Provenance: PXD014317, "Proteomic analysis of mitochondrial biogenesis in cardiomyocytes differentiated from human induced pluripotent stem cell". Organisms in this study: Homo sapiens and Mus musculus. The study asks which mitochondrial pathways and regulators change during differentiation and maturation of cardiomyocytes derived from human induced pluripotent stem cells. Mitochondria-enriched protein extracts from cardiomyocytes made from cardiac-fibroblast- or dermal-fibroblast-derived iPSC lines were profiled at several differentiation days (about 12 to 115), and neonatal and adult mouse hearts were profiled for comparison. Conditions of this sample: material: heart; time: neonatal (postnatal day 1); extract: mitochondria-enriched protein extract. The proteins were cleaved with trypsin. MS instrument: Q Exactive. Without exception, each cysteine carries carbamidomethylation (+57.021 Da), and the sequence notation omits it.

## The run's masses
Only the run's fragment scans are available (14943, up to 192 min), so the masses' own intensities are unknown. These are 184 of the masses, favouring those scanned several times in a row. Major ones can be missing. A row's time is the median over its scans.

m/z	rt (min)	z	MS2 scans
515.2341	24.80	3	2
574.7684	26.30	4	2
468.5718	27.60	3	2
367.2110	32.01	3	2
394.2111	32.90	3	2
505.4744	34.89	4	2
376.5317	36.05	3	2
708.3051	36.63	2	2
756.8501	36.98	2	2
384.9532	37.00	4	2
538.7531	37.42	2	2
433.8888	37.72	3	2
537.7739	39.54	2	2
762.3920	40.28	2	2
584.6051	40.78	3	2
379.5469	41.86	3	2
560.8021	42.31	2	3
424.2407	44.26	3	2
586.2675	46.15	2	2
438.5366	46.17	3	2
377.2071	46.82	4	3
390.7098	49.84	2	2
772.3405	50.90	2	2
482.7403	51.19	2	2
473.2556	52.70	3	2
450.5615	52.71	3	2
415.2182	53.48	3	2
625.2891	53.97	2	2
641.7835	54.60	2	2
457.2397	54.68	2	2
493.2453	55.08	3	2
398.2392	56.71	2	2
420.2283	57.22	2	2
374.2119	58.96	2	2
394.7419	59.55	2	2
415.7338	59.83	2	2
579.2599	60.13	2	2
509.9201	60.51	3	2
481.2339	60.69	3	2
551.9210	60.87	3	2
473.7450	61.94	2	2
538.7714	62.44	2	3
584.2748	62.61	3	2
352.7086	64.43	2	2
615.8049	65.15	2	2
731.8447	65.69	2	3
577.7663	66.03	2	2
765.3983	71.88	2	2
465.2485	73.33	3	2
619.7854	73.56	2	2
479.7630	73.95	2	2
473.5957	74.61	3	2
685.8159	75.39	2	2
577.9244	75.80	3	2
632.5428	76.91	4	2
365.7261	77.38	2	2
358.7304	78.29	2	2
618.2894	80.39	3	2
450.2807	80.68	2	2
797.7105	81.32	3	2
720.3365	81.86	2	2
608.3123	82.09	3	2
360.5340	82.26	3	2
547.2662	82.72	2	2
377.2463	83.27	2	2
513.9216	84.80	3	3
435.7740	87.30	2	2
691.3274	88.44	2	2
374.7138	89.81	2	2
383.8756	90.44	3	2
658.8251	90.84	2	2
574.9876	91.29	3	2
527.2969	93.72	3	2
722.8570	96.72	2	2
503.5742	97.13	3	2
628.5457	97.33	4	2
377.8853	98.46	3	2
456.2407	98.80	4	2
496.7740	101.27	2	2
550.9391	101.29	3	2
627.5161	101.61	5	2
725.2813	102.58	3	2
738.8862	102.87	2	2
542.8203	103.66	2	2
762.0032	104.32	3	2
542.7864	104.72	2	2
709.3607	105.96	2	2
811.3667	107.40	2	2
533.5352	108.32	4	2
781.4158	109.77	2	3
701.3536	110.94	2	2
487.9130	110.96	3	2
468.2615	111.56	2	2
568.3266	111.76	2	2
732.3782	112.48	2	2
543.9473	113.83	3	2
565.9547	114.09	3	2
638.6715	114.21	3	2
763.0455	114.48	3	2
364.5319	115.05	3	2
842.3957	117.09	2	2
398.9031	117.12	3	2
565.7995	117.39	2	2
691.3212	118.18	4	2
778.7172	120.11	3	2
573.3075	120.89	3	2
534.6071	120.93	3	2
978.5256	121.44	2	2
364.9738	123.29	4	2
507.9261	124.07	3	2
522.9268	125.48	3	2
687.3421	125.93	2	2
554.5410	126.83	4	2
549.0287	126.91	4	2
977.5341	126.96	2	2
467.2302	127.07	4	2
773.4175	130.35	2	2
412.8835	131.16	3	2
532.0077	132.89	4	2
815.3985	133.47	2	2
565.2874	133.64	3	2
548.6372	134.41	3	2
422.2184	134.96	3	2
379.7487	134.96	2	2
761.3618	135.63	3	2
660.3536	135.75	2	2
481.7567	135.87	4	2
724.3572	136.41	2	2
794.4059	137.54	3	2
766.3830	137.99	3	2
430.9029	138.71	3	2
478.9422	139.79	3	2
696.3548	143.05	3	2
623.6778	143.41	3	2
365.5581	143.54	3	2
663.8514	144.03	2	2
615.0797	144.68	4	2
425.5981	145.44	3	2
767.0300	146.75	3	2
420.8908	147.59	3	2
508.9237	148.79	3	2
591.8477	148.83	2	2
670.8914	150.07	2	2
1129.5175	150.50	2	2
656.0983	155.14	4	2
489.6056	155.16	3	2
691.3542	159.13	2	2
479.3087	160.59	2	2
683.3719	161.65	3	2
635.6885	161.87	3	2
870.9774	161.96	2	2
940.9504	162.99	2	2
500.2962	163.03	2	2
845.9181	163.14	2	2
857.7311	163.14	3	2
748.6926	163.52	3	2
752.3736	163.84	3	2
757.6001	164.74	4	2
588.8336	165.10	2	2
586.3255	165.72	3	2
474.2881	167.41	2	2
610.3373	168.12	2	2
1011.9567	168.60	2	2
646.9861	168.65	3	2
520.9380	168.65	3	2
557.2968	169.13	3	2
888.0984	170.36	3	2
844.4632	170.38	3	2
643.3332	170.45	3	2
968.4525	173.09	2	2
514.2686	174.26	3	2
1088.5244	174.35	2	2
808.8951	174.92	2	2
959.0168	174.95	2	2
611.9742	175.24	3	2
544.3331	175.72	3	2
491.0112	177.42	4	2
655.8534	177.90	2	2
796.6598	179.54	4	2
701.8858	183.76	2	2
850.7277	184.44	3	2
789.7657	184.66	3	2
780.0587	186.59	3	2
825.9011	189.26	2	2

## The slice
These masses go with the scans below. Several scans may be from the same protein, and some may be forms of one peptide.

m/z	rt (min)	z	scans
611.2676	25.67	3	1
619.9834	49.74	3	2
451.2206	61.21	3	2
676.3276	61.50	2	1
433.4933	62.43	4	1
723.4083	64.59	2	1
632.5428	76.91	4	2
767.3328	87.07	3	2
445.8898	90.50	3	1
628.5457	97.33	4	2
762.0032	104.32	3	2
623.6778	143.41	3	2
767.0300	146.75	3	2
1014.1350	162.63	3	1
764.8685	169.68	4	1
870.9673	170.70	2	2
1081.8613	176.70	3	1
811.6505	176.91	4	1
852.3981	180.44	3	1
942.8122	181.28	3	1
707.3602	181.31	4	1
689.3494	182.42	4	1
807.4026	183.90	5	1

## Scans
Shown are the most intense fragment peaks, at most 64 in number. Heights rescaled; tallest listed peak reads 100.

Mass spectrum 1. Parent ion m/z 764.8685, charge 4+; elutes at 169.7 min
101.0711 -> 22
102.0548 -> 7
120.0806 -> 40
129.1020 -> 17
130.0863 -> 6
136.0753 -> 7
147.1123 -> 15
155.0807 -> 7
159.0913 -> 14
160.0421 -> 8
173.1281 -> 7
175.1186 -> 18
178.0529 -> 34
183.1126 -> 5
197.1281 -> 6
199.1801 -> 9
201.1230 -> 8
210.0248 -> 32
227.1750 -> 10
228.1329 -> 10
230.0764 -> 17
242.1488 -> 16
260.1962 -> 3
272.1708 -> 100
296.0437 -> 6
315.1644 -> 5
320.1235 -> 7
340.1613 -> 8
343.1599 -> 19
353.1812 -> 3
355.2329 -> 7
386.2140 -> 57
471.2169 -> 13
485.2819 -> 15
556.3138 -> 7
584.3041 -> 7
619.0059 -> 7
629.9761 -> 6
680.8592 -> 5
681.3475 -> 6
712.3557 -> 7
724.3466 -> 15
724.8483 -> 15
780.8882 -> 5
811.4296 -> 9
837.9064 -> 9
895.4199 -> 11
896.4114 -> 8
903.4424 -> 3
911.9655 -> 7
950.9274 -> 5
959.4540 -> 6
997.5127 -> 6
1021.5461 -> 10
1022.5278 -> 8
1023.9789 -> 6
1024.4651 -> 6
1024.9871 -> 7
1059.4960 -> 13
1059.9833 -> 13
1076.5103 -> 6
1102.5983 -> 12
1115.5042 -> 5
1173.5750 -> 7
Fragment assignments:
mz,ion
101.0711,imm(Q)
343.1599,b3
230.0764,b2
129.1020,y1-18
147.1123,y1
724.8483,y12^2 13C
724.3466,y12^2
1059.4960,y18^2
471.2169,b4
895.4199,y15^2
811.4296,b7
837.9064,y14^2
584.3041,b5
355.2329,internal-LQL
712.3557,b6
102.0548,imm(E)
1173.5750,y9-17
130.0863,y1-17
959.4540,y16^2
1023.9789,y17^2
780.8882,y13^2
950.9274,y16-17^2
315.1644,a3
260.1962,y2
Interpretation: NDLQLQVQAEQDNLADAEERCDQLIK (prob. 99%)

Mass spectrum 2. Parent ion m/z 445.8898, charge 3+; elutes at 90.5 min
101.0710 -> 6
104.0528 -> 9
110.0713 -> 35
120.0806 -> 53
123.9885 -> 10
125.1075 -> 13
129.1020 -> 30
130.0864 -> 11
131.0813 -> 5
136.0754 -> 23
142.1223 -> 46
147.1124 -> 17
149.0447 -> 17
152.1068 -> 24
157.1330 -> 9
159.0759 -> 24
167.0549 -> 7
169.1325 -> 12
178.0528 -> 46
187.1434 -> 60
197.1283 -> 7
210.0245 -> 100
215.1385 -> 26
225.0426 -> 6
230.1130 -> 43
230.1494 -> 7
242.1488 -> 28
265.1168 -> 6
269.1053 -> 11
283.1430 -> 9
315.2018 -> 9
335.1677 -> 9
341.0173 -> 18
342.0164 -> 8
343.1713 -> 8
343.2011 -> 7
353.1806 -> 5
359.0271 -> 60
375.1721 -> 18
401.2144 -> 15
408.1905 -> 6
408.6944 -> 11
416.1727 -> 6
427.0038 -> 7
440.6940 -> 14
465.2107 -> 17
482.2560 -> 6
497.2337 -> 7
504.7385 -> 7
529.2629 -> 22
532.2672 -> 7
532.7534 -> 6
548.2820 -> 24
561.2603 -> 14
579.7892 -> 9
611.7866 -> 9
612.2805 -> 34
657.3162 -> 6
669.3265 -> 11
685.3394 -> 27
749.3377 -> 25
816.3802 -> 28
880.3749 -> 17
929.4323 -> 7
Fragment assignments:
mz,ion
187.1434,a2
120.0806,imm(F)
230.1130,internal-TGA
110.0713,imm(H)
612.2805,y5
129.1020,y1-18
242.1488,internal-GAI
816.3802,y7-64
685.3394,y6-64
215.1385,b2
749.3377,y6
548.2820,y5-64
529.2629,y10-64^2
375.1721,y6^2
465.2107,y4
147.1124,y1
880.3749,y7
401.2144,y4-64
440.6940,y7^2
561.2603,y10^2
408.6944,y7-64^2
130.0864,y1-17
611.7866,y11^2
579.7892,y11-64^2
104.0528,imm(M)
343.1713,y6-64^2
197.1283,b2-18
497.2337,y8^2
230.1494,y2-64
532.7534,y9^2
416.1727,internal-MHF
408.1905,y3
Interpretation: LTGAIMHFGNM[Oxidation]K (prob. 98%)

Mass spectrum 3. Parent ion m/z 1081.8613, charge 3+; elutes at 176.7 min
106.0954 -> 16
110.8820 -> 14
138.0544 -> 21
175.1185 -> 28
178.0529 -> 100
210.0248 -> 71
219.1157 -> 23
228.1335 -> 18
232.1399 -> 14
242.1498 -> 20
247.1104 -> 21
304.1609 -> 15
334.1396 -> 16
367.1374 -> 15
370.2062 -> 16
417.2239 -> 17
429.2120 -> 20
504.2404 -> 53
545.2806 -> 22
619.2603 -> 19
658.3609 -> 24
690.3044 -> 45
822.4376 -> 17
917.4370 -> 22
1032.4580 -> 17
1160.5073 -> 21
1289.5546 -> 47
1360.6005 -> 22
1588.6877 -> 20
Fragment assignments:
mz,ion
504.2404,y4
1289.5546,y11
690.3044,y6
175.1185,y1
219.1157,a2
1360.6005,y12
917.4370,y8
247.1104,b2
1160.5073,y10
242.1498,internal-LQ
429.2120,b4-18
619.2603,y5
228.1335,internal-QV
1032.4580,y9
370.2062,internal-QLQ
334.1396,b3
304.1609,y2
Interpretation: M[Oxidation]VSLLQEKNDLQLQVQAEQDNLADAEER (prob. 90%)

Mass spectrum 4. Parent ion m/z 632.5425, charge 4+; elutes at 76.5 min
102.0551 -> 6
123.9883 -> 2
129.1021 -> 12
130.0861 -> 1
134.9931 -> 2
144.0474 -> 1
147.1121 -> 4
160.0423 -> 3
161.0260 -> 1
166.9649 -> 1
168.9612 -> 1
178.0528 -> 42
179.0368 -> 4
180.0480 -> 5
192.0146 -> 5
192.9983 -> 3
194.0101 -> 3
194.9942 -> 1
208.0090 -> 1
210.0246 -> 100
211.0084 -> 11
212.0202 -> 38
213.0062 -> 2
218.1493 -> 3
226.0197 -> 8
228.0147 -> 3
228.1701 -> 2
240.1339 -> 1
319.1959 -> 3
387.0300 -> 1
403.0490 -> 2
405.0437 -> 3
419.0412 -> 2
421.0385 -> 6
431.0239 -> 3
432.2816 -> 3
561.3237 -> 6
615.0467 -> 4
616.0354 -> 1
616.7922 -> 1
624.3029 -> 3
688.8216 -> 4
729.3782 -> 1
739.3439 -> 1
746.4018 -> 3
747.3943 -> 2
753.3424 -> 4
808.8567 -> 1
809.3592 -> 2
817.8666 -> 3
Fragment assignments:
mz,ion
129.1021,y1-18
102.0551,imm(E)
561.3237,y5
753.3424,b12^2
147.1121,y1
688.8216,b11^2
319.1959,y3
624.3029,b10^2
746.4018,y7
218.1493,y2
432.2816,y4
817.8666,b13^2
228.1701,b2
809.3592,b13-17^2
808.8567,b13-18^2
130.0861,y1-17
729.3782,y7-17
Interpretation: VKEM[Oxidation]TERLEDEEEM[Oxidation]NAELTAK (prob. 90%)

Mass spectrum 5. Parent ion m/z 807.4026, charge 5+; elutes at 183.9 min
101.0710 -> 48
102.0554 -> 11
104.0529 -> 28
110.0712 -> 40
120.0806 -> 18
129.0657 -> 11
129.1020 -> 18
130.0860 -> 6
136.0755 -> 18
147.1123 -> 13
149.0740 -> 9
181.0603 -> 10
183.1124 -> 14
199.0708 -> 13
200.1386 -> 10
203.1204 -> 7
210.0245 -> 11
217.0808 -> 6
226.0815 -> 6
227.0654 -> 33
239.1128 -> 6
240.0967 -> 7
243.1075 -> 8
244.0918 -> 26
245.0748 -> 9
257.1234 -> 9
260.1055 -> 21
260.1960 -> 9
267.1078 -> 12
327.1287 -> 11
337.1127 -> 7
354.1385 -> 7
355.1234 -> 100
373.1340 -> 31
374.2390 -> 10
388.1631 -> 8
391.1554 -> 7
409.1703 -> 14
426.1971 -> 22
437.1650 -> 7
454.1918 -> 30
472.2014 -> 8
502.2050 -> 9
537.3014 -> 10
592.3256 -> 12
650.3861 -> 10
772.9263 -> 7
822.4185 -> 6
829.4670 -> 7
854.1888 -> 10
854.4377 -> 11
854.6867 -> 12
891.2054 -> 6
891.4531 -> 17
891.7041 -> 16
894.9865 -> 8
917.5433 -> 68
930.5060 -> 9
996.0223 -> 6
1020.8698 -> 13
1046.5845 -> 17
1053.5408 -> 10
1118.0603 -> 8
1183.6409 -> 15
Fragment assignments:
mz,ion
355.1234,b3-18
917.5433,y8
101.0710,imm(Q)
110.0712,imm(H)
227.0654,b2-18
373.1340,b3
454.1918,b4-18
104.0529,imm(M)
244.0918,internal-DQ
260.1055,internal-MQ
136.0755,imm(Y)
120.0806,imm(F)
129.1020,y1-18
1046.5845,y9
1183.6409,y10
147.1123,y1
1020.8698,y26^3
592.3256,y10^2
267.1078,internal-HE
102.0554,a1
537.3014,y4
374.2390,y3
650.3861,y5
1053.5408,y18^2
245.0748,b2
260.1960,y2
257.1234,internal-QQ
502.2050,internal-MQQN
930.5060,y16^2
243.1075,internal-QN
388.1631,internal-MQQ
894.9865,y15^2
1118.0603,y19^2
472.2014,b4
772.9263,y13^2
829.4670,y14^2
130.0860,y1-17
217.0808,a2
996.0223,y17^2
239.1128,internal-HE-28
Interpretation: EDQVMQQNPPKFDKIEDMAMLTFLHEPAVLYNLK (prob. 99%)

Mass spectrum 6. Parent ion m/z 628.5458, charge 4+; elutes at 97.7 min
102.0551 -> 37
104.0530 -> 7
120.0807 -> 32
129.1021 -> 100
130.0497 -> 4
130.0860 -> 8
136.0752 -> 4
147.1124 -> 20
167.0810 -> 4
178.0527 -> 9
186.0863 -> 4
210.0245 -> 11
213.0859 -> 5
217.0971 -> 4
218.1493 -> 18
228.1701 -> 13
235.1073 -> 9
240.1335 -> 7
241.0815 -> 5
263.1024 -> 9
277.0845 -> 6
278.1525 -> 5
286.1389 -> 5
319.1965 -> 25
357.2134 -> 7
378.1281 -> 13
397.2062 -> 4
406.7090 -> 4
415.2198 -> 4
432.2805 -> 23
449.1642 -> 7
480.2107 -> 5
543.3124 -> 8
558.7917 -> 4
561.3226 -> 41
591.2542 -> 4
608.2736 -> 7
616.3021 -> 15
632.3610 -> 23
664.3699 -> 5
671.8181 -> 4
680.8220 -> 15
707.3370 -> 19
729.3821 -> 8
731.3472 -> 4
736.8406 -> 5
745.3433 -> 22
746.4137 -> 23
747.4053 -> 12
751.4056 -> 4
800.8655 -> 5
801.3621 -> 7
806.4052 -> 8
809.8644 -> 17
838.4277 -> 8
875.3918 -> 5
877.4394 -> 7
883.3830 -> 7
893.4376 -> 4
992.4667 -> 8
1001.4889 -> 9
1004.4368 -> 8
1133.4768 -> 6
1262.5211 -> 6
Against scan 4, the neutral mass is about 15.99 Da lighter. Shared peaks include scan 4's b2, y1, y2, y3, y4 and y5. Shifted by that mass, divided by the ion's charge: that scan's b10^2 to 616.3021, b11^2 to 680.8220, b12^2 to 745.3433, b13^2 to 809.8644.
Fragment assignments:
mz,ion
129.1021,y1-18
561.3226,y5
102.0551,imm(E)
319.1965,y3
632.3610,y6
432.2805,y4
745.3433,b12^2
147.1124,y1
218.1493,y2
809.8644,b13^2
616.3021,b10^2
680.8220,b11^2
228.1701,b2
543.3124,y5-18
729.3821,y7-17
130.0860,y1-17
357.2134,b3
104.0530,imm(M)
883.3830,b14^2
801.3621,b13-18^2 13C
277.0845,internal-EM[Oxidation]
800.8655,b13-18^2
671.8181,b11-18^2
558.7917,b9^2
415.2198,internal-AELT
893.4376,y8
186.0863,internal-NA
Interpretation: VKEMTERLEDEEEM[Oxidation]NAELTAK (prob. 99%)

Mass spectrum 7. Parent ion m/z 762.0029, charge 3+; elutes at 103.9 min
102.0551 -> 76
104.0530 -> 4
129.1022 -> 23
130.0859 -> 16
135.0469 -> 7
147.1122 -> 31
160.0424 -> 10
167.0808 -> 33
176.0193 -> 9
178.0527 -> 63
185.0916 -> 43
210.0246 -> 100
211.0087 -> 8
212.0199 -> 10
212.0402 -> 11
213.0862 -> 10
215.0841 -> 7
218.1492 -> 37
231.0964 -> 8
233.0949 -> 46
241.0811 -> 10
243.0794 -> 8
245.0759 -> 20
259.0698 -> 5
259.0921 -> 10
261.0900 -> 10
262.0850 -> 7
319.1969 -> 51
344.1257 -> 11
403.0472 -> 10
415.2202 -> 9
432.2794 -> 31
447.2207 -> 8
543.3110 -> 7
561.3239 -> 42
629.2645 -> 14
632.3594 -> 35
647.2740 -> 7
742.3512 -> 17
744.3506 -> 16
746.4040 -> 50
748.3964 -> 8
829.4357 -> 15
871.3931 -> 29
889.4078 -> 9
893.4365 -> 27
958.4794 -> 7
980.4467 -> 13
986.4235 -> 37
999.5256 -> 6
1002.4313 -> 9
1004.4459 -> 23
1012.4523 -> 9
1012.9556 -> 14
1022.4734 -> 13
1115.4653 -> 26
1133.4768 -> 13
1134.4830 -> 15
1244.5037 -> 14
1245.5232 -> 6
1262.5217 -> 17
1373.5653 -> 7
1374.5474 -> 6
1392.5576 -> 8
Against scan 6, the neutral mass is about 227.17 Da lighter. Recurring here: scan 6's y1, y2, y3, y4, y5, y6 and y8.
Fragment assignments:
mz,ion
102.0551,a1
319.1969,y3
746.4040,y7
233.0949,a2
561.3239,y5
218.1492,y2
986.4235,b8-18
632.3594,y6
432.2794,y4
147.1122,y1
871.3931,b7-18
893.4365,y8
1115.4653,b9-18
1004.4459,b8
129.1022,y1-18
245.0759,internal-ED
742.3512,b6-18
1262.5217,b10
130.0859,y1-17
1134.4830,y10-17
829.4357,y8-64
1244.5037,b10-18
1012.9556,y17^2 13C
629.2645,b5-18
1022.4734,y9
1133.4768,b9
344.1257,b3-18
213.0862,internal-TE-18
241.0811,internal-EE-18
261.0900,b2
259.0921,internal-EE
1012.4523,y17^2
889.4078,b7
415.2202,y8-64^2
447.2207,y8^2
243.0794,b2-18
231.0964,internal-TE
262.0850,internal-M[Oxidation]N
1373.5653,b11-18
958.4794,y9-64
647.2740,b5
543.3110,y5-18
1374.5474,b11-17
104.0530,imm(M)
Interpretation: EMTERLEDEEEM[Oxidation]NAELTAK (prob. 99%)

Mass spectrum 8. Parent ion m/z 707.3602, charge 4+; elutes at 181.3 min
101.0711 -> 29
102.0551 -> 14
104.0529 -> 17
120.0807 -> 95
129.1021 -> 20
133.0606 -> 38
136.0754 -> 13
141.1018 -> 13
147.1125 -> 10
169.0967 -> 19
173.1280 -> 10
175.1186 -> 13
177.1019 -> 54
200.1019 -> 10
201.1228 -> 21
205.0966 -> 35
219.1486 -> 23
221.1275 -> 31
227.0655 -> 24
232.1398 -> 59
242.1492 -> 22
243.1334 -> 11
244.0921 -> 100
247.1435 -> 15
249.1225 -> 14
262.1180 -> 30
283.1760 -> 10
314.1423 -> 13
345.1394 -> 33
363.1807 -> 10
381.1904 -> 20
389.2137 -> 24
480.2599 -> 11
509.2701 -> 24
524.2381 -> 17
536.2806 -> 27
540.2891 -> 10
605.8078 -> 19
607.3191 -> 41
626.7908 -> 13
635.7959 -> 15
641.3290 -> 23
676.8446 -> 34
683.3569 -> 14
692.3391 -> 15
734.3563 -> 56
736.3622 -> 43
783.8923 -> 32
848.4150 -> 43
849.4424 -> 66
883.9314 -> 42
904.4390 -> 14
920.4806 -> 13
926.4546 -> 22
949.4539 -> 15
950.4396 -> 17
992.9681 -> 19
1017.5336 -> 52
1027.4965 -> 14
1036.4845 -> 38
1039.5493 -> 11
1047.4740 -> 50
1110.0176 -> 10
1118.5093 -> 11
Fragment assignments:
mz,ion
244.0921,b2
120.0807,imm(F)
849.4424,y8
177.1019,internal-FG-28
1017.5336,y10
736.3622,y7
607.3191,y6
205.0966,internal-FG
345.1394,b3
101.0711,imm(Q)
536.2806,y5
509.2701,y10^2
389.2137,y4
227.0655,b2-17
242.1492,internal-QI
201.1228,y2-17
129.1021,y1-18
169.0967,internal-PA
692.3391,b13^2
635.7959,b12^2
102.0551,imm(E)
1027.4965,b10
626.7908,b12-18^2
314.1423,internal-QAN
920.4806,y9
141.1018,internal-PA-28
243.1334,internal-LE
200.1019,internal-QA
147.1125,y1
283.1760,internal-PGK
Interpretation: DQTPGKGTLEDQIIQANPALEAFGNAK (prob. 99%)

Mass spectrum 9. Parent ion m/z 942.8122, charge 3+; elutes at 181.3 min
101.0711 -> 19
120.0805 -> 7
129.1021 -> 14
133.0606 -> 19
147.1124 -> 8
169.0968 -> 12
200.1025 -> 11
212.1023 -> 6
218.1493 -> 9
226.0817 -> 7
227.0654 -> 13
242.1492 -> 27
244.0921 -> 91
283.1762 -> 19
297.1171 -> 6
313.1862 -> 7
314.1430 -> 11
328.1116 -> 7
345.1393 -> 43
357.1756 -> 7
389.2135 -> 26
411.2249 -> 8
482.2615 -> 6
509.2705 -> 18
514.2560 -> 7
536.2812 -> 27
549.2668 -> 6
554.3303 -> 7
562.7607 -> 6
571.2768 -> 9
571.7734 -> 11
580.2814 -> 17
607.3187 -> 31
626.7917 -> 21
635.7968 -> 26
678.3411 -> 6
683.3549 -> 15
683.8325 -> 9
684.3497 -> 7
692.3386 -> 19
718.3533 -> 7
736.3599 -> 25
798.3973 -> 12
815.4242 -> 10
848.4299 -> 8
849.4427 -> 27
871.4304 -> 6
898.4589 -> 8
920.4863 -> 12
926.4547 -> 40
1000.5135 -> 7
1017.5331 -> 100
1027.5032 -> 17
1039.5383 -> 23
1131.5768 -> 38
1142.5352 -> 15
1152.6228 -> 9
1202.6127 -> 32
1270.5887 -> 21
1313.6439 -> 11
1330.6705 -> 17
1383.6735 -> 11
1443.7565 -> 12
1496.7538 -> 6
The same neutral mass as scan 8, at another charge and at about the same time. The peaks in common include scan 8's y4, y5, y6, y7, y8, y9, y10 and y10^2.
Fragment assignments:
mz,ion
1017.5331,y10
244.0921,b2
345.1393,b3
1131.5768,y11
1202.6127,y12
607.3187,y6
242.1492,internal-QI
849.4427,y8
536.2812,y5
635.7968,b12^2
389.2135,y4
736.3599,y7
626.7917,b12-18^2
1270.5887,b12
692.3386,b13^2
101.0711,imm(Q)
283.1762,internal-PGK
509.2705,y10^2
1027.5032,b10
1330.6705,y13
1142.5352,b11
129.1021,y1-18
227.0654,b2-17
1443.7565,y14
169.0968,internal-PA
920.4863,y9
1313.6439,y13-17
314.1430,internal-QAN
1383.6735,b13
571.7734,b11^2
200.1025,internal-QA
683.8325,b13-17^2
218.1493,y2
147.1124,y1
411.2249,internal-PALE
898.4589,b9
848.4299,b16^2
313.1862,internal-IQA
554.3303,internal-PGKGTL
514.2560,b10^2
120.0805,imm(F)
226.0817,b2-18
1000.5135,y10-17
328.1116,b3-17
357.1756,internal-DQI
718.3533,y7-18
1496.7538,b14
482.2615,internal-PALEA
562.7607,b11-18^2
212.1023,internal-NP
Interpretation: DQTPGKGTLEDQIIQANPALEAFGNAK (prob. 99%)

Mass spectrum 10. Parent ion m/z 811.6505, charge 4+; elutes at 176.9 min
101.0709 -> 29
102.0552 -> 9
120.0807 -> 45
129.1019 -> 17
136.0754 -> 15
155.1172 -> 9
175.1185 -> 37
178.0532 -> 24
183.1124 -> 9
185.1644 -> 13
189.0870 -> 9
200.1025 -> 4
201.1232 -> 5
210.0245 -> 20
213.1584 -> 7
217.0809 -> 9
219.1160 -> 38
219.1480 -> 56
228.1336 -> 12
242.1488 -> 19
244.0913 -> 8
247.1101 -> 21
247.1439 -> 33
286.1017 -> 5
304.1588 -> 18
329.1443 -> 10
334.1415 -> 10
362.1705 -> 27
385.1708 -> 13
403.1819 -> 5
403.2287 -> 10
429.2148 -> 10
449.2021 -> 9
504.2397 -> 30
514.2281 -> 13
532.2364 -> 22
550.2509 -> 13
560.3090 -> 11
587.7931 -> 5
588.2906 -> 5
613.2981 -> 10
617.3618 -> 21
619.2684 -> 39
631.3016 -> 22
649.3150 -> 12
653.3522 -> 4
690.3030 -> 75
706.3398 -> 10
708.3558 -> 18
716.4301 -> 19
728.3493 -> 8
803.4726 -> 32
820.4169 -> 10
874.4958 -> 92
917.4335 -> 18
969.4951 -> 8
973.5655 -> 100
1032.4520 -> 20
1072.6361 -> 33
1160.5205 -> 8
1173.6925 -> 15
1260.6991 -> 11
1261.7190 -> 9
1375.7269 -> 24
Same neutral mass as scan 3, in a different charge state and at about the same time. The peaks in common include that scan's y1, y2, y4, y5, y6, y8, y9 and y10.
Fragment assignments:
mz,ion
690.3030,y6
619.2684,y5
219.1160,a2
175.1185,y1
504.2397,y4
101.0709,imm(Q)
247.1101,b2
1032.4520,y9
708.3558,b12^2
304.1588,y2
917.4335,y8
560.3090,b5
429.2148,b4-18
820.4169,b14-17^2
334.1415,b3
329.1443,internal-QAE
183.1124,b2-64
102.0552,imm(E)
1160.5205,y10
969.4951,b17-17^2
588.2906,b10^2 13C
587.7931,b10^2
Interpretation: M[Oxidation]VSLLQEKNDLQLQVQAEQDNLADAEER (prob. 90%)

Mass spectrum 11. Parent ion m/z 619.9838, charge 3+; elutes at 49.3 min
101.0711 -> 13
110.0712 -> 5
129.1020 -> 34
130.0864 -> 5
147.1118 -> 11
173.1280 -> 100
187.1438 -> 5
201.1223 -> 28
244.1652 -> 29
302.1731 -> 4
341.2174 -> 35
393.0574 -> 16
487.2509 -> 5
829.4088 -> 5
Fragment assignments:
mz,ion
173.1280,a2
341.2174,y3
129.1020,y1-18
244.1652,y2
201.1223,b2
101.0711,imm(Q)
147.1118,y1
829.4088,y14^2
130.0864,y1-17
302.1731,b3
Interpretation: TVTVKEDQVM[Oxidation]QQNPPK (prob. 90%)

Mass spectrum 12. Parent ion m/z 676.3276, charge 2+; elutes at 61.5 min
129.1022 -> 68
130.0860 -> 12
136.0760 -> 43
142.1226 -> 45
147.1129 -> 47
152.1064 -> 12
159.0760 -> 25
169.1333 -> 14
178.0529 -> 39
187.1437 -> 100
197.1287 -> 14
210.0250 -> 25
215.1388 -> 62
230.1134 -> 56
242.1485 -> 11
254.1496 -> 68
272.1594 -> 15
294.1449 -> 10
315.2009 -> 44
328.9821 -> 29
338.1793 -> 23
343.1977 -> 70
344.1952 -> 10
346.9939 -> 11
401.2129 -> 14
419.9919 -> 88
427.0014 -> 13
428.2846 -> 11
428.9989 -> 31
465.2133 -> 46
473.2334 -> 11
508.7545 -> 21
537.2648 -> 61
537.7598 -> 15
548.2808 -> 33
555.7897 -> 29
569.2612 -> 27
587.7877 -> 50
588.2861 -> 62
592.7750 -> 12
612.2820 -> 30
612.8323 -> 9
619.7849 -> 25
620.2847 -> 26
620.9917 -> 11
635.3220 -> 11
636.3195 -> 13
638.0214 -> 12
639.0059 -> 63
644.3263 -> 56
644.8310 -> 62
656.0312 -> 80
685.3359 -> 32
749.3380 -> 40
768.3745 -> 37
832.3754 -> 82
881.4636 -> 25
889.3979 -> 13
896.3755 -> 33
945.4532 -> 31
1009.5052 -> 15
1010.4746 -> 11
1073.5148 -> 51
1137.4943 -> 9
Against scan 2, this peptide measures about 15.99 Da heavier. Shared peaks include scan 2's b2, y1, y4, y5 and y6. Shifted by that mass, divided by the ion's charge: scan 2's y7 to 896.3755, y10^2 to 569.2612, y11^2 to 619.7849.
Fragment assignments:
mz,ion
187.1437,a2
832.3754,y7-64
343.1977,b4
129.1022,y1-18
254.1496,b3-18
588.2861,y11-64^2 13C
215.1388,b2
644.8310,prec-64^2 13C
537.2648,y10-64^2
230.1134,internal-TGA
644.3263,prec-64^2
1073.5148,y10-64
587.7877,y11-64^2
147.1129,y1
465.2133,y4
315.2009,a4
749.3380,y6
548.2808,y5-64
896.3755,y7
612.2820,y5
569.2612,y10^2
620.2847,y11^2 13C
619.7849,y11^2
272.1594,b3
197.1287,b2-18
401.2129,y4-64
130.0860,y1-17
242.1485,internal-GAI
294.1449,y2
344.1952,y3-64
Interpretation: LTGAIM[Oxidation]HFGNM[Oxidation]K (prob. 95%)

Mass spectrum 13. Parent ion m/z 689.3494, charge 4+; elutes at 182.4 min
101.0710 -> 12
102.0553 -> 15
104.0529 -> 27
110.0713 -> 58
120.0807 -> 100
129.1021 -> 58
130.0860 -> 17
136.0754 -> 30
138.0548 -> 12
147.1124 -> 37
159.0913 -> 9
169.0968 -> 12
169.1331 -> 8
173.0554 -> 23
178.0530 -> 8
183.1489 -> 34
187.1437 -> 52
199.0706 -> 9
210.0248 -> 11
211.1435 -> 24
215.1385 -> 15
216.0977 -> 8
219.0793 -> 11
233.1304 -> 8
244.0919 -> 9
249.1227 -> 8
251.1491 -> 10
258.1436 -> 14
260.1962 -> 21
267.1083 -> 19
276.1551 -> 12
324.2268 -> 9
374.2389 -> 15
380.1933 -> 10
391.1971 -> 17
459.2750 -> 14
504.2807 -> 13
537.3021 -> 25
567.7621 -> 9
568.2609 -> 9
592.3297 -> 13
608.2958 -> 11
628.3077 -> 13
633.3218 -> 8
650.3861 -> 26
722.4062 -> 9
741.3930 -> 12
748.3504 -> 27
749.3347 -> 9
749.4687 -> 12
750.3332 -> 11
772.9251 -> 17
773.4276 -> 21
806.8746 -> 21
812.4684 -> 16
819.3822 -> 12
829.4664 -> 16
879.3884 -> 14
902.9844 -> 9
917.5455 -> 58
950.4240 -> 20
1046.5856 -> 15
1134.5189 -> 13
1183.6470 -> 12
Against scan 5, the neutral mass is about 1278.61 Da lighter. Recurring here: scan 5's y4, y5, y8, y9, y10, y10^2, y13^2 and y14^2.
Fragment assignments:
mz,ion
120.0807,imm(F)
110.0713,imm(H)
917.5455,y8
129.1021,y1-18
187.1437,internal-LT-28
147.1124,y1
136.0754,imm(Y)
748.3504,b6
104.0529,imm(M)
650.3861,y5
537.3021,y4
260.1962,y2
773.4276,y13^2 13C
950.4240,b8
267.1083,internal-HE
391.1971,b3
130.0860,y1-17
772.9251,y13^2
829.4664,y14^2
1046.5856,y9
215.1385,internal-LT
374.2389,y3
102.0553,imm(E)
459.2750,y8^2
879.3884,b7
504.2807,b4
592.3297,y10^2
169.0968,internal-PA
1183.6470,y10
219.0793,internal-AM[Oxidation]
380.1933,internal-LHE
251.1491,internal-LH
722.4062,y12^2
902.9844,y15^2
249.1227,internal-TF
633.3218,b5
Interpretation: FDKIEDMAM[Oxidation]LTFLHEPAVLYNLK (prob. 99%)

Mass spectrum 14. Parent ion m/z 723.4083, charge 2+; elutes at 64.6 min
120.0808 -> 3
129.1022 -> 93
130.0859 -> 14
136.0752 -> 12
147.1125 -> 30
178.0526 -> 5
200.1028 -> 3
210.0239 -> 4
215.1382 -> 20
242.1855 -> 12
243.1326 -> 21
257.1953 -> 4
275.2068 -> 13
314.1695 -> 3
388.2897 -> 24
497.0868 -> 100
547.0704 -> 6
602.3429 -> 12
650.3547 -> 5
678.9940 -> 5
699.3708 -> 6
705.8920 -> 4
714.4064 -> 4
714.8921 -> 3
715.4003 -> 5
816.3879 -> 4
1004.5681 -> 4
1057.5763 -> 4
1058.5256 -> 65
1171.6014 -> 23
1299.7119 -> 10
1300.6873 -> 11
Fragment assignments:
mz,ion
129.1022,y1-18
1058.5256,b9
147.1125,y1
388.2897,y3
1171.6014,b10
243.1326,b2
215.1382,a2
130.0859,y1-17
275.2068,y2
602.3429,y10^2
242.1855,internal-LK
1299.7119,b11
699.3708,b6
715.4003,prec-17^2 13C
650.3547,b11^2
257.1953,y2-18
714.4064,prec-18^2
714.8921,prec-17^2
200.1028,internal-AQ
314.1695,b3
120.0808,imm(F)
Interpretation: LEAQTRPFDLKK (prob. 99%)

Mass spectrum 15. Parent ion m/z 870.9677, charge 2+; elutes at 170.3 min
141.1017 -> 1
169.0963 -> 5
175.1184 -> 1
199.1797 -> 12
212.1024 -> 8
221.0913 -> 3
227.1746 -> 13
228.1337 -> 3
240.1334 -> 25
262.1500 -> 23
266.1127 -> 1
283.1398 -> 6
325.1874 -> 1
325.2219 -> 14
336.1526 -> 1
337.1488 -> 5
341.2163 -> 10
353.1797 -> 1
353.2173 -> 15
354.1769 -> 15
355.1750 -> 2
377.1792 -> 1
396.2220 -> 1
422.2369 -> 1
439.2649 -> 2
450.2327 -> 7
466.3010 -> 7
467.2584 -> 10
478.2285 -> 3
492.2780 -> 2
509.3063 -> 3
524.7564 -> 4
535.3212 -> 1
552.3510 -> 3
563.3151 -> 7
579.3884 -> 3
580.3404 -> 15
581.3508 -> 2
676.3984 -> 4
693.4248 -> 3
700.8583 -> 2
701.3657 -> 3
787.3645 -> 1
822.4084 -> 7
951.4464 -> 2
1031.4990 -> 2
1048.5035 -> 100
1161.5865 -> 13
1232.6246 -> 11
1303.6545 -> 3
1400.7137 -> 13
Fragment assignments:
mz,ion
1048.5035,y9
240.1334,internal-PAA
262.1500,y2
353.2173,internal-PAAI
354.1769,internal-NPAA
580.3404,b6
227.1746,b2
1400.7137,y13
1161.5865,y10
199.1797,a2
1232.6246,y11
341.2163,b3
212.1024,internal-NP
563.3151,b6-17
822.4084,y7
283.1398,internal-NPA
169.0963,internal-PA
524.7564,y9^2
676.3984,b7-17
1303.6545,y12
693.4248,b7
509.3063,b5
701.3657,y13^2 13C
228.1337,internal-LN
552.3510,a6
951.4464,y8
700.8583,y13^2
492.2780,b5-17
175.1184,y1
377.1792,y3
325.1874,internal-LNP
396.2220,internal-LNPA
141.1017,internal-PA-28
Interpretation: ILNPAAIPEGQFIDSR (prob. 99%)

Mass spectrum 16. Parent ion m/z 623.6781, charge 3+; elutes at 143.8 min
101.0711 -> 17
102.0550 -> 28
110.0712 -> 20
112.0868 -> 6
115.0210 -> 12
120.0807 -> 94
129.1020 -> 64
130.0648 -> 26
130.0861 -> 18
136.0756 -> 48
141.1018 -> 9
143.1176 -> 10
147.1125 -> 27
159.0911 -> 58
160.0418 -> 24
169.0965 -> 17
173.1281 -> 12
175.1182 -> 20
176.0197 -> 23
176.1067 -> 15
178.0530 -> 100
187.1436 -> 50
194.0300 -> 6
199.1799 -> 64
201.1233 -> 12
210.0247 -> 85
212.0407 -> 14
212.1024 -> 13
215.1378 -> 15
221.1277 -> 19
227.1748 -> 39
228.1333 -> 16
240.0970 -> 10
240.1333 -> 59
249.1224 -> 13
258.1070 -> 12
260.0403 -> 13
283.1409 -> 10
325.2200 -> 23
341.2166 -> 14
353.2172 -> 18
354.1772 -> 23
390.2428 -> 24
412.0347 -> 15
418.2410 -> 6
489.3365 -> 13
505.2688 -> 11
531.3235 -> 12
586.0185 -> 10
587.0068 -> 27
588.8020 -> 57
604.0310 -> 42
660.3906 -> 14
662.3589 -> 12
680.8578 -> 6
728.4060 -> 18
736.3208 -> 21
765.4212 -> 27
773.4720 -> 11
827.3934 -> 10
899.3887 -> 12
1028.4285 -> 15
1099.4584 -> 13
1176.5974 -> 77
Against scan 15, this peptide measures about 128.09 Da heavier. Recurring here: scan 15's b2 and b3. Shifted by that mass, divided by the ion's charge: that scan's y2 to 390.2428 (y3 here), y3 to 505.2688 (y4 here), y9 to 1176.5974 (y10 here), y9^2 to 588.8020 (y10^2 here).
Fragment assignments:
mz,ion
120.0807,imm(F)
1176.5974,y10
129.1020,y1-18
199.1799,a2
240.1333,internal-PAA
588.8020,y10^2
227.1748,b2
102.0550,imm(E)
765.4212,y6
147.1125,y1
390.2428,y3
354.1772,internal-NPAA
353.2172,internal-PAAI
130.0861,y1-17
101.0711,imm(Q)
341.2166,b3
505.2688,y4
283.1409,internal-NPA
680.8578,y12^2
112.0868,imm(R-17)
Interpretation: ILNPAAIPEGQFIDSRK (prob. 99%)
Probably mixed in: RTEEGYYEAITAVELK/3 at m/z 624.65, with y6 660.3906, b6 736.3208, y7 773.4720, b7 899.3887, b8 1028.4285, b9 1099.4584

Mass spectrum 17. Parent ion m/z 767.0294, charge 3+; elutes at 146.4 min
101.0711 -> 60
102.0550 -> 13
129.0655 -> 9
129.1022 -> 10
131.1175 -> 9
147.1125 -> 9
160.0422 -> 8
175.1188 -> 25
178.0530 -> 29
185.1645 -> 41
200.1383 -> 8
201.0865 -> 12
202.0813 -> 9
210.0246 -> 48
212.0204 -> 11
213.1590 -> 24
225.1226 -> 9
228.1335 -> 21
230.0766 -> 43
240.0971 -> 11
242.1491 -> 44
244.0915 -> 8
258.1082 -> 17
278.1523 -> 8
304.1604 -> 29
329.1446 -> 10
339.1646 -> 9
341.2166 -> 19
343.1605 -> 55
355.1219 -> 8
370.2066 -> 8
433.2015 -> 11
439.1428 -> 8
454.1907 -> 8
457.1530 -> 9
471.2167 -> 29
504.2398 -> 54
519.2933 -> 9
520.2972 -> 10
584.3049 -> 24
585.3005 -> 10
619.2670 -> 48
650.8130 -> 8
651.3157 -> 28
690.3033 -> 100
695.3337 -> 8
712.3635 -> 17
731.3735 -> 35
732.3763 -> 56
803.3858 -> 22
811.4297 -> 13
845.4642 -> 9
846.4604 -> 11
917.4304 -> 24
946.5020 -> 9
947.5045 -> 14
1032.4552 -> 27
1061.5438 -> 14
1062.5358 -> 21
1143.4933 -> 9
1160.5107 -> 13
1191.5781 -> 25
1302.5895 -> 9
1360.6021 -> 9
Relative to scan 1, this peptide measures about 757.38 Da lighter. Shared peaks include scan 1's b2, b3, b4, b5, b6 and b7.
Fragment assignments:
mz,ion
690.3033,y6
101.0711,imm(Q)
343.1605,b3
504.2398,y4
619.2670,y5
242.1491,internal-LQ
230.0766,b2
304.1604,y2
471.2167,b4
1032.4552,y9
175.1188,y1
584.3049,b5
917.4304,y8
803.3858,y7
228.1335,internal-QV
341.2166,internal-LQV
258.1082,internal-EQ
712.3635,b6
1160.5107,y10
811.4297,b7
102.0550,imm(E)
201.0865,internal-AE
240.0971,internal-EQ-18
433.2015,y3
329.1446,internal-QAE
1360.6021,y12
202.0813,a2
1143.4933,y10-17
695.3337,b6-17
200.1383,internal-QV-28
454.1907,b4-17
244.0915,internal-QD
370.2066,internal-QLQ
Interpretation: NDLQLQVQAEQDNLADAEER (prob. 99%)

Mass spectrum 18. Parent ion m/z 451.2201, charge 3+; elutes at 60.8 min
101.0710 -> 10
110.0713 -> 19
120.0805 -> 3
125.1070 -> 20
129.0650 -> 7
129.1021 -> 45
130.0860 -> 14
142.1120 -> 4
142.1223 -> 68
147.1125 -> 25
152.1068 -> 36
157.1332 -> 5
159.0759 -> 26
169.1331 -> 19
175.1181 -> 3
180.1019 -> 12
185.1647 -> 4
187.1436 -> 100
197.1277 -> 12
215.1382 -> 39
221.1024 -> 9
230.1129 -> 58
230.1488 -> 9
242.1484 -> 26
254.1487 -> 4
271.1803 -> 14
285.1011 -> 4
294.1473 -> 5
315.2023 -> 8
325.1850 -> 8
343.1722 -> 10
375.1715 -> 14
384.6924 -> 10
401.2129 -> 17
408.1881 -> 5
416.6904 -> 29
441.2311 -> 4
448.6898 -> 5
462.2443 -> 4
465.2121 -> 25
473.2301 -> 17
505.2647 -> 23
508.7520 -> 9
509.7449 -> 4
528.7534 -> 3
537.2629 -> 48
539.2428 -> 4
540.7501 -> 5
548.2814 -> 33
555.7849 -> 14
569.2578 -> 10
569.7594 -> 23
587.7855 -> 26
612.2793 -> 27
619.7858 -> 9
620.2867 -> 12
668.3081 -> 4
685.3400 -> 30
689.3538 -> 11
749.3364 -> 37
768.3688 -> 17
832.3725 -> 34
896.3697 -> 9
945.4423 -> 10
Same neutral mass as scan 12, at another charge. The peaks in common include scan 12's y1, y2, y4, y5, y6, y7, y10^2 and y11^2.
Fragment assignments:
mz,ion
187.1436,a2
230.1129,internal-TGA
537.2629,y10-64^2
129.1021,y1-18
215.1382,b2
749.3364,y6
832.3725,y7-64
548.2814,y5-64
685.3400,y6-64
416.6904,y7-64^2
612.2793,y5
587.7855,y11-64^2
242.1484,internal-GAI
147.1125,y1
465.2121,y4
110.0713,imm(H)
401.2129,y4-64
375.1715,y6^2
130.0860,y1-17
197.1277,b2-18
620.2867,y11^2 13C
569.2578,y10^2
343.1722,y6-64^2
619.7858,y11^2
508.7520,y9-64^2
230.1488,y2-64
896.3697,y7
325.1850,b4-18
540.7501,y9^2
448.6898,y7^2
294.1473,y2
408.1881,y3
254.1487,b3-18
120.0805,imm(F)
Interpretation: LTGAIM[Oxidation]HFGNM[Oxidation]K (prob. 99%)

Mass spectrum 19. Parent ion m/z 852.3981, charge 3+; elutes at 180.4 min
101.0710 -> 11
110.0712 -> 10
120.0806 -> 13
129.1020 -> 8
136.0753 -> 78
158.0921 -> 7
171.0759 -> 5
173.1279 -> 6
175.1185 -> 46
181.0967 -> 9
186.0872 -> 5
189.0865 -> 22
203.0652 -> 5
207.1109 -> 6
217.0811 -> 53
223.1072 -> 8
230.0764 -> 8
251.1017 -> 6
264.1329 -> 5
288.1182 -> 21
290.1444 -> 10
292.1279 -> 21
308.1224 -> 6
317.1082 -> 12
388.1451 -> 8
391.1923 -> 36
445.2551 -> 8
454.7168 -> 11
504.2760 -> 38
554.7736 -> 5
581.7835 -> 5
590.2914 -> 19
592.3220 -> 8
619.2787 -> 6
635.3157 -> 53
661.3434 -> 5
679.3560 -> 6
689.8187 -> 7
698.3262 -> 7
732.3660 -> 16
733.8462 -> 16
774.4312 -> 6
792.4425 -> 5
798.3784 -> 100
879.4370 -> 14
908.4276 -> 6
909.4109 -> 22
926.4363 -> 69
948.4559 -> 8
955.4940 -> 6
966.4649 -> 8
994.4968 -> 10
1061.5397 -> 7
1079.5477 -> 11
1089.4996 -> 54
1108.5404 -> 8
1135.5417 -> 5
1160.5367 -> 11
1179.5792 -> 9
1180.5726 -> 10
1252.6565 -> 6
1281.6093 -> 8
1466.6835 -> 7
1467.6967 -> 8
Fragment assignments:
mz,ion
798.3784,y6
136.0753,imm(Y)
926.4363,y7
1089.4996,y8
217.0811,b2
635.3157,y5
175.1185,y1
504.2760,y4
391.1923,y3
189.0865,a2
909.4109,y7-17
292.1279,internal-YQ
288.1182,b3
733.8462,b14^2
732.3660,b7
879.4370,b8
120.0806,imm(F)
317.1082,internal-SDN
1160.5367,y9
454.7168,y7-18^2
1079.5477,b10
101.0710,imm(Q)
110.0712,imm(H)
290.1444,y2
592.3220,internal-PPHIF
388.1451,internal-SDNA
966.4649,b9
948.4559,b9-18
1467.6967,b14 13C
1281.6093,b12
445.2551,internal-PPHI
230.0764,internal-DN
698.3262,b13^2
1466.6835,b14
1061.5397,b10-18
158.0921,y1-17
689.8187,b13-17^2
679.3560,internal-PPHIFS
619.2787,b6
908.4276,y7-18
264.1329,internal-YQ-28
203.0652,internal-SD
186.0872,internal-NA
Interpretation: SEAPPHIFSISDNAYQYMLTDR (prob. 99%)

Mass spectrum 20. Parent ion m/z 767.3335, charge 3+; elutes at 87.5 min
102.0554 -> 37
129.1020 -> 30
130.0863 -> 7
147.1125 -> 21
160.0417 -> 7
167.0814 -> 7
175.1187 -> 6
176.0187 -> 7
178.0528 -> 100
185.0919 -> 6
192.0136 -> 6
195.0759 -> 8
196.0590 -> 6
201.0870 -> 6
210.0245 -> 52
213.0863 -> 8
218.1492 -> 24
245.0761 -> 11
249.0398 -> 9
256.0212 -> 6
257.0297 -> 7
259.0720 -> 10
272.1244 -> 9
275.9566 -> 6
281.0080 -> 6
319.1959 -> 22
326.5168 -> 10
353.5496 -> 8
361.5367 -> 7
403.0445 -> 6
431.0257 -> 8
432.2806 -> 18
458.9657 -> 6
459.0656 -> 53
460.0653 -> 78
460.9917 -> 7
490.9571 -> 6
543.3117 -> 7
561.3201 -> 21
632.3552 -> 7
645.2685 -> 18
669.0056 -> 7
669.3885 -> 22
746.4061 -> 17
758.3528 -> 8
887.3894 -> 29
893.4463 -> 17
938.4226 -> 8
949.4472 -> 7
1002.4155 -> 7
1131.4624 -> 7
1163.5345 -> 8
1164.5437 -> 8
Relative to scan 7, the neutral mass is about 15.99 Da heavier. Shared peaks include scan 7's y1, y2, y3, y4, y5, y6, y7 and y8.
Fragment assignments:
mz,ion
102.0554,a1
129.1020,y1-18
887.3894,b7-18
218.1492,y2
319.1959,y3
561.3201,y5
147.1125,y1
432.2806,y4
645.2685,b5-18
893.4463,y8
746.4061,y7
259.0720,b2-18
213.0863,b2-64
758.3528,b6-18
130.0863,y1-17
632.3552,y6
1131.4624,b9-18
543.3117,y5-18
1002.4155,b8-18
Interpretation: EM[Oxidation]TERLEDEEEM[Oxidation]NAELTAK (prob. 90%)

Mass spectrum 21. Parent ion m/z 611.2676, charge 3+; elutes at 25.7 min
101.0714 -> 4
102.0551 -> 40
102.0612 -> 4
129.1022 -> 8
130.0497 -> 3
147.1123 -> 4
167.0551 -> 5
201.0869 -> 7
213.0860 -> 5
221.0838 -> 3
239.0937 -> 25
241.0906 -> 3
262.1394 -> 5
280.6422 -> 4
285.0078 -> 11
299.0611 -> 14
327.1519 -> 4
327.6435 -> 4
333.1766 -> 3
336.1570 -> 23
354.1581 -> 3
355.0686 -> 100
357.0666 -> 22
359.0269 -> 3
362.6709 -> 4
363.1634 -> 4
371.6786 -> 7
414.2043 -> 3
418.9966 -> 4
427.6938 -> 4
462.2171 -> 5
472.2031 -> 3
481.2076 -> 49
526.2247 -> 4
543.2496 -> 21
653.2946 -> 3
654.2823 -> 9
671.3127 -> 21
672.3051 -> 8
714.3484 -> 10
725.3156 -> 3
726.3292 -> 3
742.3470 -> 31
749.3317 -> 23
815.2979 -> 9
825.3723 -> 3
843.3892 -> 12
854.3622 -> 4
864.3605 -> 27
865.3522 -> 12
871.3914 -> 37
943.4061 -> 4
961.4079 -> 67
Fragment assignments:
mz,ion
961.4079,y9
481.2076,y9^2
102.0551,imm(E)
871.3914,b7
742.3470,b6
864.3605,y8
336.1570,b5^2
749.3317,y7
671.3127,b5
543.2496,b4
843.3892,a7
714.3484,a6
654.2823,b5-17
129.1022,y1-18
201.0869,internal-AE
371.6786,b6^2
213.0860,internal-PD
262.1394,y2
462.2171,y4
943.4061,y9-18
147.1123,y1
101.0714,a1
854.3622,b7-17
363.1634,b6-17^2
327.1519,b5-18^2
526.2247,b4-17
362.6709,b6-18^2
327.6435,b5-17^2
472.2031,y9-18^2
653.2946,b5-18
333.1766,y3
414.2043,b3
725.3156,b6-17
Interpretation: QREEQAEPDGTEEADK (prob. 99%)

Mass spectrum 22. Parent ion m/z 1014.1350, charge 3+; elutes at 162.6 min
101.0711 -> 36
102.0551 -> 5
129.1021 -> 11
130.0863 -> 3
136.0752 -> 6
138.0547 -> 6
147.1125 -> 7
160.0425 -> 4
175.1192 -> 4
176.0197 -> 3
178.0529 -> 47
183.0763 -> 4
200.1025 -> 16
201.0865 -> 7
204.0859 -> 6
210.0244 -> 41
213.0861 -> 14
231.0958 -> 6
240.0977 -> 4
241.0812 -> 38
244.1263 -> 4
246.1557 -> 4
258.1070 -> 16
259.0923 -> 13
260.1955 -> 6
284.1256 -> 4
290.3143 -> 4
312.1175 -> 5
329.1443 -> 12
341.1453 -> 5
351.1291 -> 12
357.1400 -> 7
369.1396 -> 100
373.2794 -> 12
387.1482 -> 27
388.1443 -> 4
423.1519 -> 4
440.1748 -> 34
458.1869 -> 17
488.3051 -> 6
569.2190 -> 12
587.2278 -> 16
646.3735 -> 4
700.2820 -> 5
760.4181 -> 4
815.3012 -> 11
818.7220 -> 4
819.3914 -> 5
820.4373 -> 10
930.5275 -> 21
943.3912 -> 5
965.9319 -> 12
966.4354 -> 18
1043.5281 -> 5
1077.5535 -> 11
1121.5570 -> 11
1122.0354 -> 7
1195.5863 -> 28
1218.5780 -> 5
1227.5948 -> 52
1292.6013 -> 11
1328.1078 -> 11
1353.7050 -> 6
Fragment assignments:
mz,ion
369.1396,b3-18
1227.5948,y23^2
241.0812,b2-18
101.0711,imm(Q)
440.1748,b4-18
1195.5863,y23-64^2
387.1482,b3
930.5275,y9
458.1869,b4
587.2278,b5
200.1025,internal-QA
258.1070,internal-EQ
213.0861,internal-PD
259.0923,b2
329.1443,internal-EQA
373.2794,y3
569.2190,b5-18
1121.5570,y21^2
129.1021,y1-18
1077.5535,y10
820.4373,y15^2
147.1125,y1
201.0865,internal-AE
231.0958,a2
488.3051,y4
1353.7050,y12
260.1955,y2
136.0752,imm(Y)
1218.5780,y23-18^2
102.0551,a1
646.3735,y6
240.0977,internal-EQ-18
760.4181,y7
388.1443,internal-NSAD
244.1263,internal-DK
183.0763,internal-AE-18
130.0863,y1-17
Interpretation: EEQAEPDGTEEADKSAYLM[Oxidation]GLNSADLLK (prob. 99%)

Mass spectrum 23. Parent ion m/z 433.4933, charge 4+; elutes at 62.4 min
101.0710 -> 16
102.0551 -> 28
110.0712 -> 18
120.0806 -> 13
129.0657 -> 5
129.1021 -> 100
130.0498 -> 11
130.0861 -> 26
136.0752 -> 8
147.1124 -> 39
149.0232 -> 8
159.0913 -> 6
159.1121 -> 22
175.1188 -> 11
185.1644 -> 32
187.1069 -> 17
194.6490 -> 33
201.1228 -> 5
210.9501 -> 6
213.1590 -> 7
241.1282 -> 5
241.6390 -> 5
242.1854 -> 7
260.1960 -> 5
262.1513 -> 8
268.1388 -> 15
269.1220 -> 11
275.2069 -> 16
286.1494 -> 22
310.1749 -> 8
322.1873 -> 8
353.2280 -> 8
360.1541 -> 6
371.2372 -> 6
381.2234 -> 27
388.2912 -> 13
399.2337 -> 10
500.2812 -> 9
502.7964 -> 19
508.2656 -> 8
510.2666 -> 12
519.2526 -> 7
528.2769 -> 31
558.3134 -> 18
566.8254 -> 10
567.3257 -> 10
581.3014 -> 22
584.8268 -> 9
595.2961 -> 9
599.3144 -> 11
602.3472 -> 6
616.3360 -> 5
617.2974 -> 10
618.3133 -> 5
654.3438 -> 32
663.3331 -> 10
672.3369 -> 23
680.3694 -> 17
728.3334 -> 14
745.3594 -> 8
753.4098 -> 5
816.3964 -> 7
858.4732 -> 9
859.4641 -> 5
Against scan 14, this peptide measures about 285.14 Da heavier. The peaks in common include that scan's y1, y2, y3 and y10^2. Shifted by that mass: scan 14's b2 to 528.2769 (b4 here), b3 to 599.3144 (b5 here).
Fragment assignments:
mz,ion
129.1021,y1-18
147.1124,y1
194.6490,y3^2
528.2769,b4
102.0551,a1
381.2234,b3-18
130.0861,y1-17
672.3369,b11^2
581.3014,b5-18
286.1494,b2
502.7964,y8^2
558.3134,y9-17^2
101.0710,imm(Q)
275.2069,y2
268.1388,b2-18
388.2912,y3
120.0806,imm(F)
510.2666,b4-18
269.1220,b2-17
599.3144,b5
399.2337,b3
663.3331,b11-18^2
567.3257,y9^2 13C
566.8254,y9^2
500.2812,a4
242.1854,internal-LK
371.2372,a3
360.1541,internal-PFD
602.3472,y10^2
Interpretation: ERLEAQTRPFDLKK (prob. 99%)

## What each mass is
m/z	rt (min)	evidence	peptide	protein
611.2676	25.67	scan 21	QREEQAEPDGTEEADK	Myh7
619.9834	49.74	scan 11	TVTVKEDQVM[Oxidation]QQNPPK	Myh7
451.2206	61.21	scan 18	LTGAIM[Oxidation]HFGNM[Oxidation]K	Myh7 (or a close relative)
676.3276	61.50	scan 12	LTGAIM[Oxidation]HFGNM[Oxidation]K	Myh7 (or a close relative)
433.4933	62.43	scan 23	ERLEAQTRPFDLKK	Myh7
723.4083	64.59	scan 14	LEAQTRPFDLKK	Myh7
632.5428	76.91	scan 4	VKEM[Oxidation]TERLEDEEEM[Oxidation]NAELTAK	Myh7 (or a close relative)
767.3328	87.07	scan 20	EM[Oxidation]TERLEDEEEM[Oxidation]NAELTAK	Myh7 (or a close relative)
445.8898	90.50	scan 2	LTGAIMHFGNM[Oxidation]K	Myh7 (or a close relative)
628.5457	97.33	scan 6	VKEMTERLEDEEEM[Oxidation]NAELTAK	Myh7 (or a close relative)
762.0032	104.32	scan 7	EMTERLEDEEEM[Oxidation]NAELTAK	Myh7 (or a close relative)
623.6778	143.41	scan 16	ILNPAAIPEGQFIDSRK	Myh7 (or a close relative)
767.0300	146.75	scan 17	NDLQLQVQAEQDNLADAEER	Myh7
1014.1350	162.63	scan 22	EEQAEPDGTEEADKSAYLM[Oxidation]GLNSADLLK	Myh7
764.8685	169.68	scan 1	NDLQLQVQAEQDNLADAEERCDQLIK	Myh7
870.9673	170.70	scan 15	ILNPAAIPEGQFIDSR	Myh7 (or a close relative)
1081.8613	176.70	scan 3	M[Oxidation]VSLLQEKNDLQLQVQAEQDNLADAEER	Myh7
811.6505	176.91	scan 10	M[Oxidation]VSLLQEKNDLQLQVQAEQDNLADAEER	Myh7
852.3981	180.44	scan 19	SEAPPHIFSISDNAYQYMLTDR	Myh7 (or a close relative)
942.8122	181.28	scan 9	DQTPGKGTLEDQIIQANPALEAFGNAK	Myh7
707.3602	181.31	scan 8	DQTPGKGTLEDQIIQANPALEAFGNAK	Myh7
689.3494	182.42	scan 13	FDKIEDMAM[Oxidation]LTFLHEPAVLYNLK	Myh7 (or a close relative)
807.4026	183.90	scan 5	EDQVMQQNPPKFDKIEDMAMLTFLHEPAVLYNLK	Myh7 (or a close relative)

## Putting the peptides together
- Scans 1, 2, 3, 4, 5, 6, 7, 8, 9, 10, 11, 12, 13, 14, 15, 16, 17, 18, 19, 20, 21, 22 and 23: 17 peptides of Myosin-7 (Myh7, Q91Z83). These scans cover residues 22-35, 68-106, 148-169, 208-234, 352-363, 368-397, 724-740, 877-910 and 919-939 of its 1935 residues. 8 of the peptides could also come from a close relative.